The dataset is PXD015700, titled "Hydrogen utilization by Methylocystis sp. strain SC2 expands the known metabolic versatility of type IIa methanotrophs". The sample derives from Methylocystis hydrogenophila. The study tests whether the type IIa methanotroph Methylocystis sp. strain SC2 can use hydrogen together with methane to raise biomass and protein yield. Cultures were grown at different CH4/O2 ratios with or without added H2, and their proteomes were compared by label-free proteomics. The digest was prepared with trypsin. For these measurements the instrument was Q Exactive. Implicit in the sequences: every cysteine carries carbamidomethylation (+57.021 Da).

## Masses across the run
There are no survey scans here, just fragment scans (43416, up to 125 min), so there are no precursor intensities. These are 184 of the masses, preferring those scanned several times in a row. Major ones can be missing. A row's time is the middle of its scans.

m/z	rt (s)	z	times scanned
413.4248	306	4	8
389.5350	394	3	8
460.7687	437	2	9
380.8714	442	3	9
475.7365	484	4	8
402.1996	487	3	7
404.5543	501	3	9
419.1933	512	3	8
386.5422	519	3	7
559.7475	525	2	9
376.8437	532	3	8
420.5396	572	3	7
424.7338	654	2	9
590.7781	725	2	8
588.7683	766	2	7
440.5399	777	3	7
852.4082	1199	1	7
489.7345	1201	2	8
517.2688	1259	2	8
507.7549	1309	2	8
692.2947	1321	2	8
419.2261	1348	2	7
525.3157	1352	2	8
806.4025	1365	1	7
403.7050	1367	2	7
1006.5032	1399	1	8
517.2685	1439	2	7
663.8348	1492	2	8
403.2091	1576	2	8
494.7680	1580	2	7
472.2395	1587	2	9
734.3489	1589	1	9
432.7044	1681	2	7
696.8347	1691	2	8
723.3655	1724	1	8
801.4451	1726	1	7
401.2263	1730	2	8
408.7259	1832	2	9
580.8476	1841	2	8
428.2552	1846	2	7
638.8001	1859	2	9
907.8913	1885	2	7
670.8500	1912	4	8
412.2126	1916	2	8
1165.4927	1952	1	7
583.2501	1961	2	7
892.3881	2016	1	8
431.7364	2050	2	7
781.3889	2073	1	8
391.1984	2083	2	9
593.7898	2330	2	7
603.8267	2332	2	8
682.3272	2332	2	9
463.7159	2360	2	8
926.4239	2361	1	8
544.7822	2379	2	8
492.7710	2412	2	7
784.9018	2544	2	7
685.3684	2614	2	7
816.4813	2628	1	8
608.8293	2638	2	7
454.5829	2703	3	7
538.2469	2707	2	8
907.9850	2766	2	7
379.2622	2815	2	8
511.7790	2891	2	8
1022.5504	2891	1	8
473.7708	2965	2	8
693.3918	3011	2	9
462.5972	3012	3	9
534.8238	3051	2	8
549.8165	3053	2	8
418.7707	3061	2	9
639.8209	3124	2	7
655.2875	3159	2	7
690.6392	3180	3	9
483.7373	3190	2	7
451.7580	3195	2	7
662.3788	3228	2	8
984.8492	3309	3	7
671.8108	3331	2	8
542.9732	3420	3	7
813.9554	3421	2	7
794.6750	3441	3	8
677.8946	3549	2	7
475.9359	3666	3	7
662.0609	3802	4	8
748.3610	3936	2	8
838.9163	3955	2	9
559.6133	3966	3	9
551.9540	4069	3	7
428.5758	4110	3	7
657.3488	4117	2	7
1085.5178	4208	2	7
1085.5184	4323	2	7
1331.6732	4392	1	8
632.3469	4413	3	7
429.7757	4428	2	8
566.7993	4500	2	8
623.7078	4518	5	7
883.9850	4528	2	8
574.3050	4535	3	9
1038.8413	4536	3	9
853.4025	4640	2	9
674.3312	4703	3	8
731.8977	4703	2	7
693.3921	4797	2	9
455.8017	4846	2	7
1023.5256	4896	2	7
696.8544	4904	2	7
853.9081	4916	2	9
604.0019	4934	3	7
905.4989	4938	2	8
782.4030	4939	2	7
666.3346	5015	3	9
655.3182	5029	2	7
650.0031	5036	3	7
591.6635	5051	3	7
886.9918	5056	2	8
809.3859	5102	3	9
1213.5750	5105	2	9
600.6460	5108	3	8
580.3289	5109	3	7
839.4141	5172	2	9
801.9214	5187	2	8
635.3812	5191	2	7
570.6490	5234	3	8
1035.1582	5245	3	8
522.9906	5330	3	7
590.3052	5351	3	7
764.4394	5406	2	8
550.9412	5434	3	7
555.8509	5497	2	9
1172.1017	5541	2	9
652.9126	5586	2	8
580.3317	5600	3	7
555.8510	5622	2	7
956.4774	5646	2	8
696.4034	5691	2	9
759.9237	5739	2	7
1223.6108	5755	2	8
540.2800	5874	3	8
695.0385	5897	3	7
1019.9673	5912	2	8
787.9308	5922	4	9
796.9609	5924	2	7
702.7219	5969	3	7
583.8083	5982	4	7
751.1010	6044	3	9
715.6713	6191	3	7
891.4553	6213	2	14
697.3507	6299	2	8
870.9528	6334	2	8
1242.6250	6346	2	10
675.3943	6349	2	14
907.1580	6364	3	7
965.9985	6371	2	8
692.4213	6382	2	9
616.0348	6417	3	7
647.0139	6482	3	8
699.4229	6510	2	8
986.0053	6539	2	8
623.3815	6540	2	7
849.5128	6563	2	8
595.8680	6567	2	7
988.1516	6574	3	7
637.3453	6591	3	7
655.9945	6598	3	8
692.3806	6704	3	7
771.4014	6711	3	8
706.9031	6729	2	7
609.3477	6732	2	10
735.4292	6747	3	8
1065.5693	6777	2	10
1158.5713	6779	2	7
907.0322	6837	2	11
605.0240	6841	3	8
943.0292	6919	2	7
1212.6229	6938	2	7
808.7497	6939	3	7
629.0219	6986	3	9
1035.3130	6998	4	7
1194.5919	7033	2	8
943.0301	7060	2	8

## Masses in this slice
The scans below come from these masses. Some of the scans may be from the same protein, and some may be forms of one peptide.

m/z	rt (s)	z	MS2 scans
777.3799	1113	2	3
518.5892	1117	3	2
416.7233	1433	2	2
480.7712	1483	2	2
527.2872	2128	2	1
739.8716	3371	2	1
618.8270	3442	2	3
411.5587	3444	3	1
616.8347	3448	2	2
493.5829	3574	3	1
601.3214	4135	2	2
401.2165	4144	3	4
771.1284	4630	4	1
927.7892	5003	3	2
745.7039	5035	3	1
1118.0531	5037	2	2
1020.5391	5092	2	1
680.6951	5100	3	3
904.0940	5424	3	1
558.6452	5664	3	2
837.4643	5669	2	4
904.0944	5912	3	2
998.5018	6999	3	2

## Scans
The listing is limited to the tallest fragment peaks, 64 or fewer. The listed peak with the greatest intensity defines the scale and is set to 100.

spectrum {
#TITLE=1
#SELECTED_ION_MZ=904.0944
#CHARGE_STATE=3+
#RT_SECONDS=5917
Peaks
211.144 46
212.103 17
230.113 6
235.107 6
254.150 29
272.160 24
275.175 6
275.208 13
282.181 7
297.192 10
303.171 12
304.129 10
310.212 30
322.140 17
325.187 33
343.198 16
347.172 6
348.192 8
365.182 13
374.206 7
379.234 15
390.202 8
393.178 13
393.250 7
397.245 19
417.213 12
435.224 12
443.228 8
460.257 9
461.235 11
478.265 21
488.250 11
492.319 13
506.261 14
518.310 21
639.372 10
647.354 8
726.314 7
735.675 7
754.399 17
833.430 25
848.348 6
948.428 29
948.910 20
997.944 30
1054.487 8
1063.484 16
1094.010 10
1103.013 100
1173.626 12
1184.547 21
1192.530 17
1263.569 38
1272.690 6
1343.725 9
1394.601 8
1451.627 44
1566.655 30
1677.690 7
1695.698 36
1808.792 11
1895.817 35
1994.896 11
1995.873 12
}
Labelled peaks: y2 +KK 275.208, y4 +GW 518.310, y5 +E 647.354, y6 +W 833.430, y8 +DD 1063.484, y9 +E 1192.530, y10 +A 1263.569, y11 +M 1394.601, y12 +G 1451.627, y12^2+ 726.314, y13 +D 1566.655, y14 +E 1695.698, y14^2+ 848.348, y15 +I 1808.792, y16 +S 1895.817, y17 +V 1994.896, y17^2+ 997.944, y18^2+ +I 1054.487, y19^2+ +P 1103.013, y20^2+ +Y 1184.547, b3 +LAS 272.160, b4 +A 343.198, b5 +Y 506.261, y14-H2O 1677.690, y19-H2O^2+ 1094.010, b3-H2O 254.150, b4-H2O 325.187, b5-H2O 488.250, a5 478.265, internal PI 211.144, internal ASA-H2O 212.103, internal ASA 230.113, internal AY 235.107, internal SAY-H2O 304.129, internal PIV 310.212, internal SAY 322.140, internal YPI 374.206, internal ASAY 393.178, internal PIVS 397.245, internal PIVSIE 639.372
Hits: {"LASAYPIVSIEDGMAEDDWEGWKK": "near certain, 99%"}
From: Enolase (eno, A0A3G8M187, Methylocystis rosea)

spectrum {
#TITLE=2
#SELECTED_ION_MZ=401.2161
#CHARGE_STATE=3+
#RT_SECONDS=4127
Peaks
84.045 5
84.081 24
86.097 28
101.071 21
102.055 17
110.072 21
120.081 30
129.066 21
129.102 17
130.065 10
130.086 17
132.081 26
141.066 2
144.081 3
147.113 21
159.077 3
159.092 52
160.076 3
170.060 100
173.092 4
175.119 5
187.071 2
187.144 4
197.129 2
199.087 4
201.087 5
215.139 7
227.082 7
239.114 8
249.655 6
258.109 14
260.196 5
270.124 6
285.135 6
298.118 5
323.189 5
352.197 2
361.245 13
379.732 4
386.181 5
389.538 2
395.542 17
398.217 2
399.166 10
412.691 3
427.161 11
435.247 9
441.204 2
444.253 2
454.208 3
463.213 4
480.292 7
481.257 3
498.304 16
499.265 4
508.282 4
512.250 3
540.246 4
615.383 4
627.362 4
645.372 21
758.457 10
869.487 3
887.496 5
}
Labelled peaks: y1 +K 147.113, y2 +L 260.196, y3 +T 361.245, y4 +H 498.304, y4^2+ 249.655, y5 +F 645.372, y5^2+ 323.189, y6 +I 758.457, y6^2+ 379.732, y7 +E 887.496, y7^2+ 444.253, y9^2+ +GA 508.282, y1-H2O 129.102, y1-NH3 130.086, y4-H2O 480.292, y5-H2O 627.362, y7-H2O 869.487, y7-H2O^2+ 435.247, parent-NH3^3+ 395.542, internal GA-CO 101.071, internal GA 129.066, internal AE-CO 173.092, internal TL-CO 187.144, internal TL-H2O 197.129, internal AE 201.087, internal TL 215.139, internal HT 239.114, internal GAE 258.109, internal FH 285.135, internal HTL 352.197, internal FHT 386.181, internal IFH 398.217, internal IFHT 499.265, E-H2O immonium 84.045, K-NH3 immonium 84.081, L/I immonium 86.097, E immonium 102.055, H immonium 110.072, F immonium 120.081, W immonium 159.092
Hits: {"WGAEIFHTLK": "near certain, 99%"}
From: Enolase (eno, A0A3G8M187, Methylocystis rosea)

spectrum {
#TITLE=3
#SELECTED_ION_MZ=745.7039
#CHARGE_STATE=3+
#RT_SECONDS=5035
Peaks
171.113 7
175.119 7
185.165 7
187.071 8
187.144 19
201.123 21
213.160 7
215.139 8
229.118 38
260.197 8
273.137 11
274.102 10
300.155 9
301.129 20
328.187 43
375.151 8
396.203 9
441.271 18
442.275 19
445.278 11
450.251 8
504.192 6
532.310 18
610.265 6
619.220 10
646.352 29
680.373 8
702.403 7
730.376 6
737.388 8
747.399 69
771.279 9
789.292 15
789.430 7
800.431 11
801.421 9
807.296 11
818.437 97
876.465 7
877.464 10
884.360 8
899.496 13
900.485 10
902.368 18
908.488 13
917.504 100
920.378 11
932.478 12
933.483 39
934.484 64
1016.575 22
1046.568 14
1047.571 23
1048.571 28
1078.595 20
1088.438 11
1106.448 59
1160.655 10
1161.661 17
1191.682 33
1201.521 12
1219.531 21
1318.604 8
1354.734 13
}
Labelled peaks: y2 +IK 260.197, y4 +GQ 445.278, y5 +S 532.310, y6 +N 646.352, y7 +T 747.399, y8 +A 818.437, y9 +V 917.504, y10 +V 1016.575, b3 +SGE 274.102, b4 +T 375.151, b5 +E 504.192, b6 +D 619.220, b8 +ST 807.296, b9 +I 920.378, b11 +AD 1106.448, b12 +L 1219.531, b13 +V 1318.604, y7-NH3 730.376, y8-H2O 800.431, y9-H2O 899.496, y9-NH3 900.485, y9-H2O^2+ 450.251, b8-H2O 789.292, b9-H2O 902.368, b11-H2O 1088.438, b12-H2O 1201.521, internal VA 171.113, internal LV-CO 185.165, internal GE 187.071, internal TI-CO 187.144, internal DL-CO 201.123, internal LV 213.160, internal TI 215.139, internal DL 229.118, internal IAD 300.155, internal DLV 328.187
Hits: {"SGETEDSTIADLVVATNSGQIK": "near certain, 99%"}
From: Enolase (eno, A0A3G8M187, Methylocystis rosea)

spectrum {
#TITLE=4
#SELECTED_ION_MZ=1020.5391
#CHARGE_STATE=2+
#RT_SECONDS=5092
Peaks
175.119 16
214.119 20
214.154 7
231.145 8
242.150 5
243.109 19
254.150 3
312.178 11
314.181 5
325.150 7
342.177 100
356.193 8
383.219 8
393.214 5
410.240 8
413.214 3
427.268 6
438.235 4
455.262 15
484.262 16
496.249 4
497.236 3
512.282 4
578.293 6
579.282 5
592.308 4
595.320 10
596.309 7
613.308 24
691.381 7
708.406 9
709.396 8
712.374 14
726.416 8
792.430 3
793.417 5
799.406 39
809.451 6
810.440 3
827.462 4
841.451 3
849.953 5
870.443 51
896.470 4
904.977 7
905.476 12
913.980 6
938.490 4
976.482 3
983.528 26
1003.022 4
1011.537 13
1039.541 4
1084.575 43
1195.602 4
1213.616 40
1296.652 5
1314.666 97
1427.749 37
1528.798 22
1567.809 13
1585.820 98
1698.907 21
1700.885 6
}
Labelled peaks: y1 +R 175.119, y2 +H 312.178, y3 +A 383.219, y4 +T 484.262, y5 +E 613.308, y6 +V 712.374, y7 +S 799.406, y8 +A 870.443, y9 +L 983.528, y10 +T 1084.575, y11 +E 1213.616, y12 +T 1314.666, y14 +TL 1528.798, y15 +G 1585.820, y15^2+ 793.417, y16 +I 1698.907, y16^2+ 849.953, y17^2+ +Q 913.980, b2 +VN 214.119, b3 +Q 342.177, b4 +I 455.262, b5 +G 512.282, b7 +TL 726.416, b8 +T 827.462, y11-H2O 1195.602, y12-H2O 1296.652, y15-H2O 1567.809, y17-H2O^2+ 904.977, y17-NH3^2+ 905.476, b3-NH3 325.150, b4-NH3 438.235, b6-H2O 595.320, b6-NH3 596.309, b7-H2O 708.406, b8-H2O 809.451, b8-NH3 810.440, b9-H2O 938.490, b10-H2O 1039.541, a3 314.181, a4 427.268, parent-H2O^2+ 1011.537, internal QI-CO 214.154, internal QI 242.150, internal NQ 243.109, internal NQI 356.193, internal NQIG 413.214
Hits: {"VNQIGTLTETLASVETAHR": "near certain, 99%"}
From: Enolase (eno, A0A3G8M187, Methylocystis rosea)

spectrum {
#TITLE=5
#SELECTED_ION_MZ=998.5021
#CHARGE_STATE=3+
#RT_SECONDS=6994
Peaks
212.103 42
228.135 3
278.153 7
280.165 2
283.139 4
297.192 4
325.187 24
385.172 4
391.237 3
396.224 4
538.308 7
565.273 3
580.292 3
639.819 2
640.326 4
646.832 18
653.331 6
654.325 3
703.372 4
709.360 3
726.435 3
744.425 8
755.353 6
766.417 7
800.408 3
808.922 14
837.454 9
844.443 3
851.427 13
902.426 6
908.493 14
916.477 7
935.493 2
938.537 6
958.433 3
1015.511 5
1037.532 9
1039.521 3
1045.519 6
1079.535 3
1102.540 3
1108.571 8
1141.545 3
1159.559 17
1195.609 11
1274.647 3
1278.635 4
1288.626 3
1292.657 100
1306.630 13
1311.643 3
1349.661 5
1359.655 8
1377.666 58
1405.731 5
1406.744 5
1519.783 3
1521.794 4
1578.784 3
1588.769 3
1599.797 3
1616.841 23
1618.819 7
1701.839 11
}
Labelled peaks: y2 +MK 278.153, y3 +I 391.237, y4 +F 538.308, y5 +D 653.331, y6 +L 766.417, y7 +A 837.454, y8 +A 908.493, y9 +E 1037.532, y10 +A 1108.571, y11 +S 1195.609, y12 +P 1292.657, y12^2+ 646.832, y13 +L 1405.731, y13^2+ 703.372, y14 +N 1519.783, y15 +P 1616.841, y15^2+ 808.922, y16^2+ +A 844.443, y20^2+ 1039.521, b8 744.425, b10 +GD 916.477, b11 +E 1045.519, b12 +G 1102.540, b13 +G 1159.559, b14 +F 1306.630, b15 +A 1377.666, b17 +PN 1588.769, b18 +L 1701.839, b18^2+ 851.427, y12-H2O 1274.647, y15-NH3 1599.797, y15-NH3^2+ 800.408, b13-H2O 1141.545, b14-H2O 1288.626, b15-H2O 1359.655, b28-H2O^2+ 1349.661, a14 1278.635, internal PN 212.103, internal NL 228.135, internal APN 283.139, internal PNL 325.187, internal PSAE 385.172, internal APNL 396.224, y13 M+1 1406.744
Hits: {"KAGLSTSVGDEGGFAPNLPSAEAALDFIMK": "near certain, 99%"}
From: Enolase (eno, A0A3G8M187, Methylocystis rosea)

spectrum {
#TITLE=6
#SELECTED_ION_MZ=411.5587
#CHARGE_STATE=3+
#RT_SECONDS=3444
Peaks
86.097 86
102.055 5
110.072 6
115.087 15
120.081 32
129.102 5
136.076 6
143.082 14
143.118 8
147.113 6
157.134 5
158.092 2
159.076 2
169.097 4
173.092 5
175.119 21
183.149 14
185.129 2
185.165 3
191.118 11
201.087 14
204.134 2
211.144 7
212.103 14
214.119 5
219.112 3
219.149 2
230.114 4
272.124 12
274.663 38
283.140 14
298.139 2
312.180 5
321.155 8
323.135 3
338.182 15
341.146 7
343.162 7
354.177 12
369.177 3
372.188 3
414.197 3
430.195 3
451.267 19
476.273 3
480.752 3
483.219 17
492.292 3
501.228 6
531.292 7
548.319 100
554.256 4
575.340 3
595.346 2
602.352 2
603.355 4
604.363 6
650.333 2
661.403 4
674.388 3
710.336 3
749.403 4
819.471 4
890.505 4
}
Labelled peaks: y1 +R 175.119, y2 +Y 338.182, y3 +L 451.267, y4 +P 548.319, y4^2+ 274.663, y5 +L 661.403, y7 +SA 819.471, y8 +A 890.505, b2 +AA 143.082, b3 +A 214.119, b4 +E 343.162, b5 +A 414.197, b6 +S 501.228, y1-NH3 158.092, y2-NH3 321.155, y4-NH3 531.292, b6-H2O 483.219, b7-H2O 554.256, a2 115.087, internal AL-CO 157.134, internal AS 159.076, internal AE-CO 173.092, internal LP-CO 183.149, internal AL 185.129, internal AE 201.087, internal LP 211.144, internal ASA-H2O 212.103, internal ASA 230.114, internal AAE 272.124, L/I immonium 86.097, E immonium 102.055, Y immonium 136.076
Hits: {"AAAEASALPLYR": "near certain, 99%"}
From: Enolase (eno, A0A3G8M187, Methylocystis rosea)

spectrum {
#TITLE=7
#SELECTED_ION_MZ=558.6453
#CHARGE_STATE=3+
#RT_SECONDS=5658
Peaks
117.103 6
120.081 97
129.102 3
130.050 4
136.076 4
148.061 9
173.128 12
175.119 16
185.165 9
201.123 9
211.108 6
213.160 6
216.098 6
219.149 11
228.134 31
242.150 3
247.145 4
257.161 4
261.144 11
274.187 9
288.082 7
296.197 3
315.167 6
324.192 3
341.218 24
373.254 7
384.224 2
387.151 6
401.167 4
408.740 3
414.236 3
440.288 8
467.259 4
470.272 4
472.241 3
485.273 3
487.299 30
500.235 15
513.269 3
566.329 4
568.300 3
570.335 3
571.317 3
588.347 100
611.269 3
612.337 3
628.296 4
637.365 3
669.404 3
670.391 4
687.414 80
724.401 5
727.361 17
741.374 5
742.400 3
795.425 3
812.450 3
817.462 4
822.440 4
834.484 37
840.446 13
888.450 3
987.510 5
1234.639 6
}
Labelled peaks: y1 +R 175.119, y2 +V 274.187, y3 +V 373.254, y4 +N 487.299, y5 +T 588.347, y6 +V 687.414, y7 +F 834.484, y11 1234.639, b2 +VQ 228.134, b3 +L 341.218, b4 +V 440.288, b6 +GD 612.337, b7 +D 727.361, b8 +L 840.446, b9 +F 987.510, y2-NH3 257.161, y4-NH3 470.272, y5-H2O 570.335, y5-NH3 571.317, y6-H2O 669.404, y6-NH3 670.391, y7-NH3 817.462, y7-H2O^2+ 408.740, b2-NH3 211.108, b3-NH3 324.192, b8-H2O 822.440, a8 812.450, internal VT-CO 173.128, internal LV-CO 185.165, internal VT 201.123, internal LV 213.160, internal TN 216.098, internal FV-CO 219.149, internal QL 242.150, internal FV 247.145, internal GDD 288.082, internal VTN 315.167, internal VGDD 387.151, internal GDDL 401.167, internal VTNV 414.236, F immonium 120.081
Hits: {"VQLVGDDLFVTNVVR": "near certain, 99%"}
From: Enolase (eno, A0A3G8M187, Methylocystis rosea)

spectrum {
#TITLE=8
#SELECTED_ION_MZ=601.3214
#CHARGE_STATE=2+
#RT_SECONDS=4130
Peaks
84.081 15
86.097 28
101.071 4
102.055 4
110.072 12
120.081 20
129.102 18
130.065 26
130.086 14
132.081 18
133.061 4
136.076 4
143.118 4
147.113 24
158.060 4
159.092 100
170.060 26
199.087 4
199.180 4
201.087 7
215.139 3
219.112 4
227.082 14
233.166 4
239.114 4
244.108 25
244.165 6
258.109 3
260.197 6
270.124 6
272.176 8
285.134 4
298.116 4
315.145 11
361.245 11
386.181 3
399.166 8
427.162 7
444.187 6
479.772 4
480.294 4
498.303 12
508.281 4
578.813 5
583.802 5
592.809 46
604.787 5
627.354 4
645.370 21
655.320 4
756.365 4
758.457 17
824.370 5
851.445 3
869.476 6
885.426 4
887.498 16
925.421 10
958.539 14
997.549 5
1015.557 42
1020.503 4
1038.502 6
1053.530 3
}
Same neutral mass as scan 2, at another charge and at about the same time. Recurring here: scan 2's y1, y2, y3, y4, y5, y6, y7 and y9^2+.
Labelled peaks: y1 +K 147.113, y2 +L 260.197, y3 +T 361.245, y4 +H 498.303, y5 +F 645.370, y6 +I 758.457, y7 +E 887.498, y8 +A 958.539, y8^2+ 479.772, y9 +G 1015.557, y9^2+ 508.281, b2 +WG 244.108, b3 +A 315.145, b4 +E 444.187, y1-H2O 129.102, y1-NH3 130.086, y4-H2O 480.294, y9-H2O 997.549, parent-NH3^2+ 592.809, internal AE 201.087, internal TL 215.139, internal HT 239.114, internal GAE 258.109, internal FH 285.134, internal FHT 386.181, K-NH3 immonium 84.081, L/I immonium 86.097, E immonium 102.055, H immonium 110.072, F immonium 120.081, W immonium 159.092
Hits: {"WGAEIFHTLK": "near certain, 99%"}
From: Enolase (eno, A0A3G8M187, Methylocystis rosea)

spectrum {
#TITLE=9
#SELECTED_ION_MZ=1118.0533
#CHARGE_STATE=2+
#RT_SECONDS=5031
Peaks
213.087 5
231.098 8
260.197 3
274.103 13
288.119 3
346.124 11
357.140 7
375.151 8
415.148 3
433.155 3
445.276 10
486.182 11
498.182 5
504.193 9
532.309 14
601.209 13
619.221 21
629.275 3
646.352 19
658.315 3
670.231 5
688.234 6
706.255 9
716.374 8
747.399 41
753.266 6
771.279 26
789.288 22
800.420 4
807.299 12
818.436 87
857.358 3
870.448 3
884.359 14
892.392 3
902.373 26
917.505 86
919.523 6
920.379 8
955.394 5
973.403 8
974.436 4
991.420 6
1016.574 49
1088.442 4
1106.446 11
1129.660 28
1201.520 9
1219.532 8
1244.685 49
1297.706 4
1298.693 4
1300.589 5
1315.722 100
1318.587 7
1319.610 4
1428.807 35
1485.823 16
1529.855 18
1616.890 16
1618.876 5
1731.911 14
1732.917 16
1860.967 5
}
Same neutral mass as scan 3, in a different charge state and at about the same time. Shared peaks include scan 3's y2, y4, y5, y6, y7, y8, y9 and y10.
Labelled peaks: y2 +IK 260.197, y4 +GQ 445.276, y5 +S 532.309, y6 +N 646.352, y7 +T 747.399, y8 +A 818.436, y9 +V 917.505, y10 +V 1016.574, y11 +L 1129.660, y12 +D 1244.685, y13 +A 1315.722, y14 +I 1428.807, y15 +T 1529.855, y16 +S 1616.890, y17 +D 1731.911, y18 +E 1860.967, b3 +SGE 274.103, b4 +T 375.151, b5 +E 504.193, b6 +D 619.221, b7 +S 706.255, b8 +T 807.299, b9 +I 920.379, b10 +A 991.420, b11 +D 1106.446, b12 +L 1219.532, y8-H2O 800.420, y13-H2O 1297.706, y13-NH3 1298.693, b4-H2O 357.140, b5-H2O 486.182, b6-H2O 601.209, b8-H2O 789.288, b9-H2O 902.373, b10-H2O 973.403, b11-H2O 1088.442, b12-H2O 1201.520, b13-H2O 1300.589, a9 892.392, internal ET-H2O 213.087, internal ET 231.098, internal GET 288.119, internal TED 346.124, internal TEDS 433.155, y17 M+1 1732.917
Hits: {"SGETEDSTIADLVVATNSGQIK": "near certain, 99%"}
From: Enolase (eno, A0A3G8M187, Methylocystis rosea)

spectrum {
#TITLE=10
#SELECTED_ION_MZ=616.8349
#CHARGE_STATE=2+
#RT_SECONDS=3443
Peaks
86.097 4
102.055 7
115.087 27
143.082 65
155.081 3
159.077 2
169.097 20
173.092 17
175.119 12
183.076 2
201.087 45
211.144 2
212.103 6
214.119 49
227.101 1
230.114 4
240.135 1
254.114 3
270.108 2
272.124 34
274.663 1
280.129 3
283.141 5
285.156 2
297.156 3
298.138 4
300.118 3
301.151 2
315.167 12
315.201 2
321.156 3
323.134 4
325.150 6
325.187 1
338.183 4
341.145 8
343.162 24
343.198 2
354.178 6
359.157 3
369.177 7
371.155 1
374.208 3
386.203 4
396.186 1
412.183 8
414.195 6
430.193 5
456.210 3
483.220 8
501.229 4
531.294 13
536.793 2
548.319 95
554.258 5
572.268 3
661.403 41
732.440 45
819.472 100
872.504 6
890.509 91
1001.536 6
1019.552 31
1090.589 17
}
The same neutral mass as scan 6, at another charge and at about the same time. The peaks in common include scan 6's b5, b6, y1, y2, y4, y5, y7 and y8.
Labelled peaks: y1 +R 175.119, y2 +Y 338.183, y4 +PL 548.319, y5 +L 661.403, y6 +A 732.440, y7 +S 819.472, y8 +A 890.509, y9 +E 1019.552, y10 +A 1090.589, b2 +AA 143.082, b3 +A 214.119, b4 +E 343.162, b5 +A 414.195, b6 +S 501.229, b7 +A 572.268, y2-NH3 321.156, y4-NH3 531.294, y8-H2O 872.504, y9-H2O 1001.536, y10-H2O^2+ 536.793, b4-H2O 325.150, b5-H2O 396.186, b6-H2O 483.220, b7-H2O 554.258, a2 115.087, a4 315.167, a5 386.203, internal AS 159.077, internal AE-CO 173.092, internal AE-H2O 183.076, internal AE 201.087, internal LP 211.144, internal ASA-H2O 212.103, internal ASA 230.114, internal AAE-H2O 254.114, internal AAE 272.124, internal ASAL 343.198, internal AEAS 359.157, internal PLY 374.208, L/I immonium 86.097, E immonium 102.055
Hits: {"AAAEASALPLYR": "near certain, 99%"}
From: Enolase (eno, A0A3G8M187, Methylocystis rosea)

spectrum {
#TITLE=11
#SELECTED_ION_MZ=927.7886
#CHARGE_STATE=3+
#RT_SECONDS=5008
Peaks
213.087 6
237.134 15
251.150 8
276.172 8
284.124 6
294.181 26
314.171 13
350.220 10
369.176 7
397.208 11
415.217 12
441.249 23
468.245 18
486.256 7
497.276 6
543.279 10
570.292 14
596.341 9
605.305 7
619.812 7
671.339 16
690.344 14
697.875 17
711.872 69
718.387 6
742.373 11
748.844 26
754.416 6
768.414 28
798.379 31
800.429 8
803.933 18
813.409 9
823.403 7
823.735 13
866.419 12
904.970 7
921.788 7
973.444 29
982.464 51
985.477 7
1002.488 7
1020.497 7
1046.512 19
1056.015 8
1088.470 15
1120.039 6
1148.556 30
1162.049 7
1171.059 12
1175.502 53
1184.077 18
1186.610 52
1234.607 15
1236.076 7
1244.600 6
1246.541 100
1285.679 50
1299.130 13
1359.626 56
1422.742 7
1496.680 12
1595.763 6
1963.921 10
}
Labelled peaks: y2 +FK 294.181, y3 +F 441.249, y4 +E 570.292, y5 +T 671.339, y6 +A 742.373, y7 +A 813.409, y8 +C 973.444, y9 +D 1088.470, y10 +S 1175.502, y11 +A 1246.541, y12 +L 1359.626, y13 +H 1496.680, y13^2+ 748.844, y14 +V 1595.763, y14^2+ 798.379, y18 1963.921, y18^2+ 982.464, y19^2+ +K 1046.512, y20^2+ +F 1120.039, y21^2+ +G 1148.556, y22^2+ +A 1184.077, y23^2+ +T 1234.607, y23^3+ 823.403, y24^2+ +E 1299.130, y24^3+ 866.419, b3 +AIE 314.171, b4 +T 415.217, b5 +A 486.256, b6 +G 543.279, b7 +F 690.344, b12 1186.610, b13 +V 1285.679, b14 +H 1422.742, b14^2+ 711.872, b15^2+ +L 768.414, b16^2+ +A 803.933, b18^2+ +SD 904.970, b20^2+ +CA 1020.497, b21^2+ +A 1056.015, b23^2+ +TE 1171.059, b24^2+ +F 1244.600, y2-H2O 276.172, b4-H2O 397.208, b5-H2O 468.245, b8-H2O 800.429, b23-H2O^2+ 1162.049, b24-NH3^2+ 1236.076, parent-H2O^3+ 921.788, internal VH 237.134, internal HL 251.150, internal VHL 350.220, internal PGVD 369.176, internal PGVDVH 605.305, y23^3+ M+1 823.735
Hits: {"AIETAGFKPGVDVHLASDCAATEFFK": "near certain, 99%"}
From: Enolase (eno, A0A3G8M187, Methylocystis rosea)

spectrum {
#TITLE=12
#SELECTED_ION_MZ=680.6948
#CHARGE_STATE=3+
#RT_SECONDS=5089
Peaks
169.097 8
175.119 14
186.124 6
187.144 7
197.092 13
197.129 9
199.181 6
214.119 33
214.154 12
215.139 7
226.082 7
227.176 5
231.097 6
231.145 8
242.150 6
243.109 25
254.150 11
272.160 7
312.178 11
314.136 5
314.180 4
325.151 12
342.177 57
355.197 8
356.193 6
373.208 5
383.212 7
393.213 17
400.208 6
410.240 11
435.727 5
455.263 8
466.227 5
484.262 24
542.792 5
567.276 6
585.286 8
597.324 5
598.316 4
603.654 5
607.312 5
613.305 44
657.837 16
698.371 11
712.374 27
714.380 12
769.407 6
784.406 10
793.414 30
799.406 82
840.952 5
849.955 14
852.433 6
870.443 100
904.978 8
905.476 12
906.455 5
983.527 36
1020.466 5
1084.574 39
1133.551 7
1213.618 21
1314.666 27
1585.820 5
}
Same neutral mass as scan 4, at another charge and at about the same time. Shared peaks include scan 4's y8, y9, y10, y11, y12, y15, y15^2+ and y16^2+.
Labelled peaks: y1 +R 175.119, y2 +H 312.178, y3 +A 383.212, y4 +T 484.262, y5 +E 613.305, y6 +V 712.374, y7 +S 799.406, y7^2+ 400.208, y8 +A 870.443, y8^2+ 435.727, y9 +L 983.527, y10 +T 1084.574, y10^2+ 542.792, y11 +E 1213.618, y11^2+ 607.312, y12 +T 1314.666, y12^2+ 657.837, y13^2+ +L 714.380, y15 +GT 1585.820, y15^2+ 793.414, y16^2+ +I 849.955, b2 +VN 214.119, b3 +Q 342.177, b4 +I 455.263, y8-H2O 852.433, y15-H2O^2+ 784.406, y16-H2O^2+ 840.952, y17-H2O^2+ 904.978, y17-NH3^2+ 905.476, b2-NH3 197.092, b3-NH3 325.151, a2 186.124, a3 314.180, internal TL-CO 187.144, internal TL-H2O 197.129, internal QI-CO 214.154, internal TL 215.139, internal TE 231.097, internal QI 242.150, internal NQ 243.109, internal IGT-H2O 254.150, internal IGT 272.160, internal NQI 356.193, internal GTLT 373.208
Hits: {"VNQIGTLTETLASVETAHR": "near certain, 99%"}
From: Enolase (eno, A0A3G8M187, Methylocystis rosea)

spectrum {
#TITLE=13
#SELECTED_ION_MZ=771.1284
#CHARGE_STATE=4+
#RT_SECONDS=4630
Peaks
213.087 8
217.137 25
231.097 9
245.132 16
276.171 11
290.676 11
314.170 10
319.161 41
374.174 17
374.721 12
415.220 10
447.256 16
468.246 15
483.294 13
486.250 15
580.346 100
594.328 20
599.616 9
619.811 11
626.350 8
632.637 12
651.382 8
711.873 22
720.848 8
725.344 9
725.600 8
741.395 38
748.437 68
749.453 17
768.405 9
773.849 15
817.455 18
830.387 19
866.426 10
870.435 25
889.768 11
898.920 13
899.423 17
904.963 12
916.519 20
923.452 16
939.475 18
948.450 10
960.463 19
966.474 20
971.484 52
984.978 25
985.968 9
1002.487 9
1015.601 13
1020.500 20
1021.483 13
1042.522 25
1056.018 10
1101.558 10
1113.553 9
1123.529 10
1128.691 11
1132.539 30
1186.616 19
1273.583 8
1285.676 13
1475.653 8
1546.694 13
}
Compared with scan 11, the neutral mass is about 300.14 Da heavier. Shared peaks include that scan's b5, b12, b13, b14^2+, b15^2+, b18^2+, b20^2+ and b21^2+. Moved by the same mass: that scan's y2 to 594.328 (y5 here), y3 to 741.395 (y6 here), y4 to 870.435 (y7 here), y5 to 971.484 (y8 here), y6 to 1042.522 (y9 here).
Labelled peaks: y3 +DGK 319.161, y4 +K 447.256, y5 +F 594.328, y6 +F 741.395, y7 +E 870.435, y8 +T 971.484, y9 +A 1042.522, y10 +A 1113.553, y11 +C 1273.583, y13 +SD 1475.653, y14 +A 1546.694, y14^2+ 773.849, y15^2+ +L 830.387, y16^2+ +H 898.920, y16^3+ 599.616, y17^2+ +V 948.450, y17^3+ 632.637, y21^2+ 1132.539, y25^3+ 889.768, y26^3+ +T 923.452, y27^3+ +E 966.474, b3 +AIE 314.170, b4 +T 415.220, b5 +A 486.250, b12 1186.616, b13 +V 1285.676, b14^2+ +H 711.873, b15^2+ +L 768.405, b18^2+ +ASD 904.963, b19^2+ +C 984.978, b20^2+ +A 1020.500, b21^2+ +A 1056.018, y21-H2O^2+ 1123.529, b5-H2O 468.246, internal ET-H2O 213.087, internal ET 231.097, internal FK 276.171, y16^2+ M+1 899.423
Hits: {"AIETAGFKPGVDVHLASDCAATEFFKDGK": "near certain, 99%"}
From: Enolase (eno, A0A3G8M187, Methylocystis rosea)

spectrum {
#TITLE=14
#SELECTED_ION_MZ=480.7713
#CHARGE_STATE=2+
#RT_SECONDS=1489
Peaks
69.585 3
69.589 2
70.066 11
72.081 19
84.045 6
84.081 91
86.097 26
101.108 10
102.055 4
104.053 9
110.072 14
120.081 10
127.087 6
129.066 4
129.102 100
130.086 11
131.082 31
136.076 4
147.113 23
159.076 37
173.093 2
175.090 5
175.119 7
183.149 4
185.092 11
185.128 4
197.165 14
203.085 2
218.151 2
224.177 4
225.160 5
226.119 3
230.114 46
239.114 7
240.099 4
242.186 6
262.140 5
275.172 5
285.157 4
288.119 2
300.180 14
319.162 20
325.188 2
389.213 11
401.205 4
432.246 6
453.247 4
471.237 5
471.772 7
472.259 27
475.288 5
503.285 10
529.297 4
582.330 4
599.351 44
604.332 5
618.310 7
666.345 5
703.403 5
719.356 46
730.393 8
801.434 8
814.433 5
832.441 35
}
Labelled peaks: y1 +K 147.113, y2 +D 262.140, y3 +G 319.162, y4 +I 432.246, y5 +A 503.285, y6 +D 618.310, y7 +T 719.356, y8 +L 832.441, b2 +KL 242.186, b5 +TDA 529.297, b8 +IGD 814.433, y1-H2O 129.102, y1-NH3 130.086, b2-H2O 224.177, b2-NH3 225.160, a1 101.108, parent-H2O^2+ 471.772, parent-NH3^2+ 472.259, internal TDA 288.119, internal LTDA 401.205, K-NH3 immonium 84.081, L/I immonium 86.097
Hits: {"KLTDAIGDK": "near certain, 99%"}
From: Enolase (eno, A0A3G8M187, Methylocystis rosea)

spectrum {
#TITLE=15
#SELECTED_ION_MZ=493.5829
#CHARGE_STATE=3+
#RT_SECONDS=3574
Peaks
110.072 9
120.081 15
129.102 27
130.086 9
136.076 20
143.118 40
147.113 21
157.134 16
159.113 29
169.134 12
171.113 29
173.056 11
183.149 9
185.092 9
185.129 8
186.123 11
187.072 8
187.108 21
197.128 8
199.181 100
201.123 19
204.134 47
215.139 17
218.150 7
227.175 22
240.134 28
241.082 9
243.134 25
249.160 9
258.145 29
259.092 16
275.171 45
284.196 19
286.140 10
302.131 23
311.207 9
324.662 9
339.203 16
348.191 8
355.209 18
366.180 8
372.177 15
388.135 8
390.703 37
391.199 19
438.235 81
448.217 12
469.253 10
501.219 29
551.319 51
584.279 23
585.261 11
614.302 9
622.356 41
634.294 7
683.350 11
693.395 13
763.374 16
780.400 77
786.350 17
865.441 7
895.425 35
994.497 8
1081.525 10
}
Labelled peaks: y1 +K 147.113, y2 +G 204.134, y3 +A 275.171, y4 +Y 438.235, y5 +I 551.319, y6 +A 622.356, y7 +A 693.395, y9 +GD 865.441, b2 +IE 243.134, b3 +E 372.177, b4 +E 501.219, b5 +L 614.302, b7 +GD 786.350, y1-H2O 129.102, y1-NH3 130.086, y2-H2O 186.123, y2-NH3 187.108, y3-NH3 258.145, a2 215.139, internal LGD 286.140, internal AIY 348.191, internal EEE 388.135, Y immonium 136.076
Hits: {"IEEELGDAAIYAGK": "near certain, 99%"}
From: Enolase (eno, A0A3G8M187, Methylocystis rosea)
Probably mixed in: IIGLSVDPVDNHAK [z=3] - y2 218.150, b2 227.175, b3 284.196, y3 355.209, y4 469.253, y5 584.279, y6 683.350, y7 780.400, y8 895.425, y9 994.497, y10 1081.525

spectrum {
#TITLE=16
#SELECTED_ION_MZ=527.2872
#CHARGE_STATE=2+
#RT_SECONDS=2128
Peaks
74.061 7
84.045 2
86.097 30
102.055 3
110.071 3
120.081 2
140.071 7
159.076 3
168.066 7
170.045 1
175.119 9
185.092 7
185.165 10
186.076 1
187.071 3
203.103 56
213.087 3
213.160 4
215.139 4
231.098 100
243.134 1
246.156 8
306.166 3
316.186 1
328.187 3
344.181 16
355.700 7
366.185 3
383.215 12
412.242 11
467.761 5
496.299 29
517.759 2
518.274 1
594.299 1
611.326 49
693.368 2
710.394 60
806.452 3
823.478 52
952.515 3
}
Labelled peaks: y1 +R 175.119, y2 +A 246.156, y3 +H 383.215, y4 +I 496.299, y5 +D 611.326, y5^2+ 306.166, y6 +V 710.394, y6^2+ 355.700, y7 +I 823.478, y7^2+ 412.242, y8 +E 952.515, b2 +TE 231.098, b3 +I 344.181, y3-NH3 366.185, y5-NH3 594.299, y6-NH3 693.368, y7-NH3 806.452, y8-H2O^2+ 467.761, b2-H2O 213.087, a1 74.061, a2 203.103, a3 316.186, internal IV-CO 185.165, internal IV 213.160, internal EI-CO 215.139, internal EI 243.134, internal IVD 328.187, E-H2O immonium 84.045, L/I immonium 86.097, E immonium 102.055, H immonium 110.071
Hits: {"TEIVDIHAR": "near certain, 99%"}
From: Enolase (eno, A0A3G8M187, Methylocystis rosea)

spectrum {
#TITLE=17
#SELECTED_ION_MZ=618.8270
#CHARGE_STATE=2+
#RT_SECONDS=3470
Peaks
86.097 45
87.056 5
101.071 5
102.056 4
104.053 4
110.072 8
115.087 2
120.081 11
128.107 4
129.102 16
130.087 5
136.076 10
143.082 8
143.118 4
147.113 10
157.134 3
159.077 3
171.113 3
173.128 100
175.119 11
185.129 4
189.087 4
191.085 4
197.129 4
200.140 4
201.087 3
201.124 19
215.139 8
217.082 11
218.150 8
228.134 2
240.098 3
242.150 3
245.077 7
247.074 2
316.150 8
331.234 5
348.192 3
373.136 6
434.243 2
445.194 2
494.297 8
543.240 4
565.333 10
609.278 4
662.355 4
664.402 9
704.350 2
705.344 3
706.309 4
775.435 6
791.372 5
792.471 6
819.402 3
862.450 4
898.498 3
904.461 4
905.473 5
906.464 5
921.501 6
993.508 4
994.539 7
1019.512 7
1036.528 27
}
Labelled peaks: y1 +K 147.113, y2 +A 218.150, y3 +L 331.234, y4 +Y 494.297, y5 +A 565.333, y6 +V 664.402, y8 +EQ 921.501, y9 +D 1036.528, b2 +SI 201.124, b3 +D 316.150, b4 +E 445.194, b9 1019.512, y1-H2O 129.102, y1-NH3 130.087, y2-H2O 200.140, y7-NH3 775.435, a2 173.128, internal VA-CO 143.118, internal LA-CO 157.134, internal VA 171.113, internal LA 185.129, internal DE-CO 217.082, internal QV 228.134, internal DE 245.077, internal AYL 348.192, internal DEQ 373.136, L/I immonium 86.097, Q immonium 101.071, E immonium 102.056, Y immonium 136.076
Hits: {"SIDEQVAYLAK": "near certain, 99%"}
From: Enolase (eno, A0A3G8M187, Methylocystis rosea)

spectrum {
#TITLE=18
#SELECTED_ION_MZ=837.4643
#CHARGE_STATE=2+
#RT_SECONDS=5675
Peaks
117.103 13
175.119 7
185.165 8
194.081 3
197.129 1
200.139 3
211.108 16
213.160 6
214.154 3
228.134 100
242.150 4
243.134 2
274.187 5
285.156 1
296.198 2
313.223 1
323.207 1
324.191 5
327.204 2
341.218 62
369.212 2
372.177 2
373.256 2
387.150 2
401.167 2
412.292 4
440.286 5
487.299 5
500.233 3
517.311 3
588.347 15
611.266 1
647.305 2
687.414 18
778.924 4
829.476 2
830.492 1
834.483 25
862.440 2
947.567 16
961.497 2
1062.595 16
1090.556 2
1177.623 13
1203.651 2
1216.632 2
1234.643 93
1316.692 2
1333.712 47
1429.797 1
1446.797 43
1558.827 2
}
The same neutral mass as scan 7, at another charge and at about the same time. The peaks in common include that scan's y1, y2, y3, y4, y5, y6, y7 and y11.
Labelled peaks: y1 +R 175.119, y2 +V 274.187, y3 +V 373.256, y4 +N 487.299, y5 +T 588.347, y6 +V 687.414, y7 +F 834.483, y8 +L 947.567, y9 +D 1062.595, y10 +D 1177.623, y11 +G 1234.643, y12 +V 1333.712, y13 +L 1446.797, b2 +VQ 228.134, b3 +L 341.218, b4 +V 440.286, y11-H2O 1216.632, y12-NH3 1316.692, y14-H2O^2+ 778.924, b2-NH3 211.108, b3-H2O 323.207, b3-NH3 324.191, a2 200.139, a3 313.223, a4 412.292, internal LV-CO 185.165, internal LV 213.160, internal QL-CO 214.154, internal QL 242.150, internal VGDD 387.150, internal GDDL 401.167
Hits: {"VQLVGDDLFVTNVVR": "near certain, 99%"}
From: Enolase (eno, A0A3G8M187, Methylocystis rosea)

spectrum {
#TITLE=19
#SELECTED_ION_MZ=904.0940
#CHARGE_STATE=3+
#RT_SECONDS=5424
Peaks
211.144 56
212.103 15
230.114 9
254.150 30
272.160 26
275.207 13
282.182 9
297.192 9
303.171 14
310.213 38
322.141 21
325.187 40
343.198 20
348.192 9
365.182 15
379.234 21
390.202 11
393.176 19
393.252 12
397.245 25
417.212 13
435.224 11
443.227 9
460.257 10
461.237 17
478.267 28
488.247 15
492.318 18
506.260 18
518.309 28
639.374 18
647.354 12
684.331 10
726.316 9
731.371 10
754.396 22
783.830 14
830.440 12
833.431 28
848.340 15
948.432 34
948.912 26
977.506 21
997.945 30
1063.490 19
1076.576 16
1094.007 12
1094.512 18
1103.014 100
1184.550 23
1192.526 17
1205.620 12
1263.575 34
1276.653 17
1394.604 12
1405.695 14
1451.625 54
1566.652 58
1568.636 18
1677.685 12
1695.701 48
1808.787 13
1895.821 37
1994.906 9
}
Same precursor as scan 1, but 8 min earlier. The peaks in common include that scan's y12^2+, y13, y14, y15, y16, y17^2+, y19^2+ and y20^2+.
Labelled peaks: y2 +KK 275.207, y4 +GW 518.309, y5 +E 647.354, y6 +W 833.431, y8 +DD 1063.490, y9 +E 1192.526, y10 +A 1263.575, y11 +M 1394.604, y12 +G 1451.625, y12^2+ 726.316, y13 +D 1566.652, y13^2+ 783.830, y14 +E 1695.701, y15 +I 1808.787, y16 +S 1895.821, y17^2+ +V 997.945, y19^2+ +PI 1103.014, y20^2+ +Y 1184.550, b3 +LAS 272.160, b4 +A 343.198, b5 +Y 506.260, y14-H2O 1677.685, y19-H2O^2+ 1094.007, y19-NH3^2+ 1094.512, b3-H2O 254.150, b4-H2O 325.187, b5-H2O 488.247, a5 478.267, internal PI 211.144, internal PIV 310.213, internal SAY 322.141, internal ASAY 393.176, internal PIVS 397.245, internal PIVSIE 639.374
Hits: {"LASAYPIVSIEDGMAEDDWEGWKK": "near certain, 99%"}
From: Enolase (eno, A0A3G8M187, Methylocystis rosea)
Probably mixed in: GATTAEAEVFVQDLAER [z=2] - b3 230.114, y6 731.371, y7 830.440, y8 977.506, y9 1076.576, y10 1205.620, y11 1276.653, y12 1405.695

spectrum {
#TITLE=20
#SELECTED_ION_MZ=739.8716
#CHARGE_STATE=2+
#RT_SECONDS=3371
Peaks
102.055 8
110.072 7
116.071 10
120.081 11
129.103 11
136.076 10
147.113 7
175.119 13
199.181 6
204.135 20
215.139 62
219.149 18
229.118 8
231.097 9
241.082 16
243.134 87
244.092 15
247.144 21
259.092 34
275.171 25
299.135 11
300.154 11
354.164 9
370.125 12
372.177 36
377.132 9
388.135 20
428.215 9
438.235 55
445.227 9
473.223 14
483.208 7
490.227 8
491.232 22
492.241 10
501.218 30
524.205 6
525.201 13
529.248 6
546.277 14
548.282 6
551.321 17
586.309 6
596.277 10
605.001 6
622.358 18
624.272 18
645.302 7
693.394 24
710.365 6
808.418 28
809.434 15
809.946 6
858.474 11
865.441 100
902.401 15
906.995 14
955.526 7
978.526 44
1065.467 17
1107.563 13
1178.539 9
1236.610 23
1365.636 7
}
Same neutral mass as scan 15, in a different charge state, but 3 min earlier. Shared peaks include that scan's y1, y2, y3, y4, y5, y6, y7 and y9.
Labelled peaks: y1 +K 147.113, y2 +G 204.135, y3 +A 275.171, y4 +Y 438.235, y5 +I 551.321, y6 +A 622.358, y7 +A 693.394, y8 +D 808.418, y9 +G 865.441, y10 +L 978.526, y11 +E 1107.563, y12 +E 1236.610, b2 +IE 243.134, b3 +E 372.177, b4 +E 501.218, y1-H2O 129.103, b3-H2O 354.164, b4-H2O 483.208, a2 215.139, a4 473.223, internal EE-CO 231.097, internal EE-H2O 241.082, internal GDA 244.092, internal EE 259.092, internal ELG 300.154, internal EEE-H2O 370.125, internal EEE 388.135, E immonium 102.055, Y immonium 136.076
Hits: {"IEEELGDAAIYAGK": "near certain, 99%"}
From: Enolase (eno, A0A3G8M187, Methylocystis rosea)

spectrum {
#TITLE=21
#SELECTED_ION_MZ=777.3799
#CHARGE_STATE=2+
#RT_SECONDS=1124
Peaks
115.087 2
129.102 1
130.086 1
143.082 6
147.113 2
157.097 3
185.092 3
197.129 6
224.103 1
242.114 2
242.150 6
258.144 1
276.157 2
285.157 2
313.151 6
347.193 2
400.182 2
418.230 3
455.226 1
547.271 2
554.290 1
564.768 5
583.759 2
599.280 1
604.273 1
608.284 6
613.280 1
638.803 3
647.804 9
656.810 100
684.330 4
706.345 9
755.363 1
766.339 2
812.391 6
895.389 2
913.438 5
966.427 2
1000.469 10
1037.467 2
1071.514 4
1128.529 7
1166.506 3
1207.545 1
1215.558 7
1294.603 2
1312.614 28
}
Labelled peaks: y1 +K 147.113, y2 +E 276.157, y3 +A 347.193, y4 +A 418.230, y5 +E 547.271, y6 +H 684.330, y7 +A 755.363, y8 +G 812.391, y9 +T 913.438, y10 +S 1000.469, y11 +A 1071.514, y12 +G 1128.529, y12^2+ 564.768, y13 +S 1215.558, y13^2+ 608.284, y14 +P 1312.614, y14^2+ 656.810, y15^2+ +V 706.345, b2 +AA 143.082, b3 +V 242.150, b7 554.290, y1-H2O 129.102, y1-NH3 130.086, y2-H2O 258.144, y13-H2O^2+ 599.280, y14-H2O 1294.603, y14-H2O^2+ 647.804, a2 115.087, internal PS-CO 157.097, internal PS 185.092, internal VP 197.129, internal PSG-H2O 224.103, internal PSG 242.114, internal PSGA 313.151, internal PSGAS 400.182
Hits: {"AAVPSGASTGAHEAAEK": "near certain, 99%"}
From: Enolase (eno, A0A3G8M187, Methylocystis rosea)

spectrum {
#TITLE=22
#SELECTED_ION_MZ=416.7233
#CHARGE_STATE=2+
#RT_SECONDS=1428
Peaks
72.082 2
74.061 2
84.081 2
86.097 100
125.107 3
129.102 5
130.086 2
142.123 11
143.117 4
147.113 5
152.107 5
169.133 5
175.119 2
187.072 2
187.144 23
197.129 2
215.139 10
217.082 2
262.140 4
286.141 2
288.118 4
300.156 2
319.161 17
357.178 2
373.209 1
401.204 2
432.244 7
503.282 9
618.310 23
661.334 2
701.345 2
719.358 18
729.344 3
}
Compared with scan 14, the neutral mass is about 128.10 Da lighter. The peaks in common include scan 14's y1, y2, y3, y4, y5, y6 and y7. Shifted by that mass: that scan's b5 to 401.204 (b4 here).
Labelled peaks: y1 +K 147.113, y2 +D 262.140, y3 +G 319.161, y4 +I 432.244, y5 +A 503.282, y6 +D 618.310, y7 +T 719.358, b2 +LT 215.139, b4 +DA 401.204, y1-H2O 129.102, y1-NH3 130.086, y7-H2O 701.345, b2-H2O 197.129, a2 187.144, a4 373.209, internal DA 187.072, internal TD 217.082, internal IGD 286.141, internal TDA 288.118, internal DAI 300.156, internal DAIG 357.178, T immonium 74.061, K-NH3 immonium 84.081, L/I immonium 86.097
Hits: {"LTDAIGDK": "near certain, 99%"}
From: Enolase (eno, A0A3G8M187, Methylocystis rosea)

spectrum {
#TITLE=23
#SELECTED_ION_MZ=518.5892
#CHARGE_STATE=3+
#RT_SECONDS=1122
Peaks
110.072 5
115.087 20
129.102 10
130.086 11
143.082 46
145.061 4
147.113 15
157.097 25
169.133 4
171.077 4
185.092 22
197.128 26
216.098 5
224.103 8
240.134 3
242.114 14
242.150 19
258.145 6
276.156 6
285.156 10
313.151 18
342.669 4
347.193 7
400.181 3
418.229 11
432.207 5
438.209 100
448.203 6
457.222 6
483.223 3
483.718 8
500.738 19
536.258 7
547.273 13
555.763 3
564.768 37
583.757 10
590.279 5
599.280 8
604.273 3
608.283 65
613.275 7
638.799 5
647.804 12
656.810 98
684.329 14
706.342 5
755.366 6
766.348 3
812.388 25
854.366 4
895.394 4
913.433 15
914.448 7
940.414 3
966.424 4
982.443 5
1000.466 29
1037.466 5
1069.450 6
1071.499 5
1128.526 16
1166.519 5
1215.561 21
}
Same neutral mass as scan 21, in a different charge state and at about the same time. The peaks in common include scan 21's y10, y11, y12, y12^2+, y13, y13^2+, y14^2+ and y15^2+.
Labelled peaks: y1 +K 147.113, y2 +E 276.156, y3 +A 347.193, y4 +A 418.229, y5 +E 547.273, y6 +H 684.329, y6^2+ 342.669, y7 +A 755.366, y8 +G 812.388, y9 +T 913.433, y9^2+ 457.222, y10 +S 1000.466, y10^2+ 500.738, y11 +A 1071.499, y11^2+ 536.258, y12 +G 1128.526, y12^2+ 564.768, y13 +S 1215.561, y13^2+ 608.283, y14^2+ +P 656.810, y14^3+ 438.209, y15^2+ +V 706.342, b2 +AA 143.082, b3 +V 242.150, y1-H2O 129.102, y1-NH3 130.086, y2-H2O 258.145, y12-H2O^2+ 555.763, y13-H2O^2+ 599.280, y14-H2O^2+ 647.804, a2 115.087, internal SG 145.061, internal PS-CO 157.097, internal VP-CO 169.133, internal PS 185.092, internal VP 197.128, internal SGA 216.098, internal PSG-H2O 224.103, internal PSG 242.114, internal PSGA 313.151, internal PSGAS 400.181, H immonium 110.072
Hits: {"AAVPSGASTGAHEAAEK": "near certain, 99%"}
From: Enolase (eno, A0A3G8M187, Methylocystis rosea)

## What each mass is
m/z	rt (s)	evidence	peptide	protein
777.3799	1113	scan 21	AAVPSGASTGAHEAAEK	eno
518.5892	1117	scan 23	AAVPSGASTGAHEAAEK	eno
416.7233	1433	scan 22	LTDAIGDK	eno
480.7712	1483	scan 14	KLTDAIGDK	eno
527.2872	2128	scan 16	TEIVDIHAR	eno
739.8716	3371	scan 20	IEEELGDAAIYAGK	eno
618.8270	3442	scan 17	SIDEQVAYLAK	eno
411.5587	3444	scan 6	AAAEASALPLYR	eno
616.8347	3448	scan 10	AAAEASALPLYR	eno
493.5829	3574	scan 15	IEEELGDAAIYAGK	eno
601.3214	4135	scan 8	WGAEIFHTLK	eno
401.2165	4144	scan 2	WGAEIFHTLK	eno
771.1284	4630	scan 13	AIETAGFKPGVDVHLASDCAATEFFKDGK	eno
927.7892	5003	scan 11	AIETAGFKPGVDVHLASDCAATEFFK	eno
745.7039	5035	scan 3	SGETEDSTIADLVVATNSGQIK	eno
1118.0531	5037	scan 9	SGETEDSTIADLVVATNSGQIK	eno
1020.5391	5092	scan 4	VNQIGTLTETLASVETAHR	eno
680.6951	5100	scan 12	VNQIGTLTETLASVETAHR	eno
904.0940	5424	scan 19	LASAYPIVSIEDGMAEDDWEGWKK	eno
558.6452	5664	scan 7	VQLVGDDLFVTNVVR	eno
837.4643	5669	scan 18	VQLVGDDLFVTNVVR	eno
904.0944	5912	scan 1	LASAYPIVSIEDGMAEDDWEGWKK	eno
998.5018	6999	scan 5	KAGLSTSVGDEGGFAPNLPSAEAALDFIMK	eno

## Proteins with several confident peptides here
- Scans 1, 2, 3, 4, 5, 6, 7, 8, 9, 10, 11, 12, 13, 14, 15, 16, 17, 18, 19, 20, 21, 22 and 23: 15 peptides of Enolase (eno, A0A3G8M187, Methylocystis rosea). These scans cover residues 2-10, 35-51, 121-132, 181-190, 195-253, 264-321, 338-356, 367-388 and 407-420 of its 427 residues.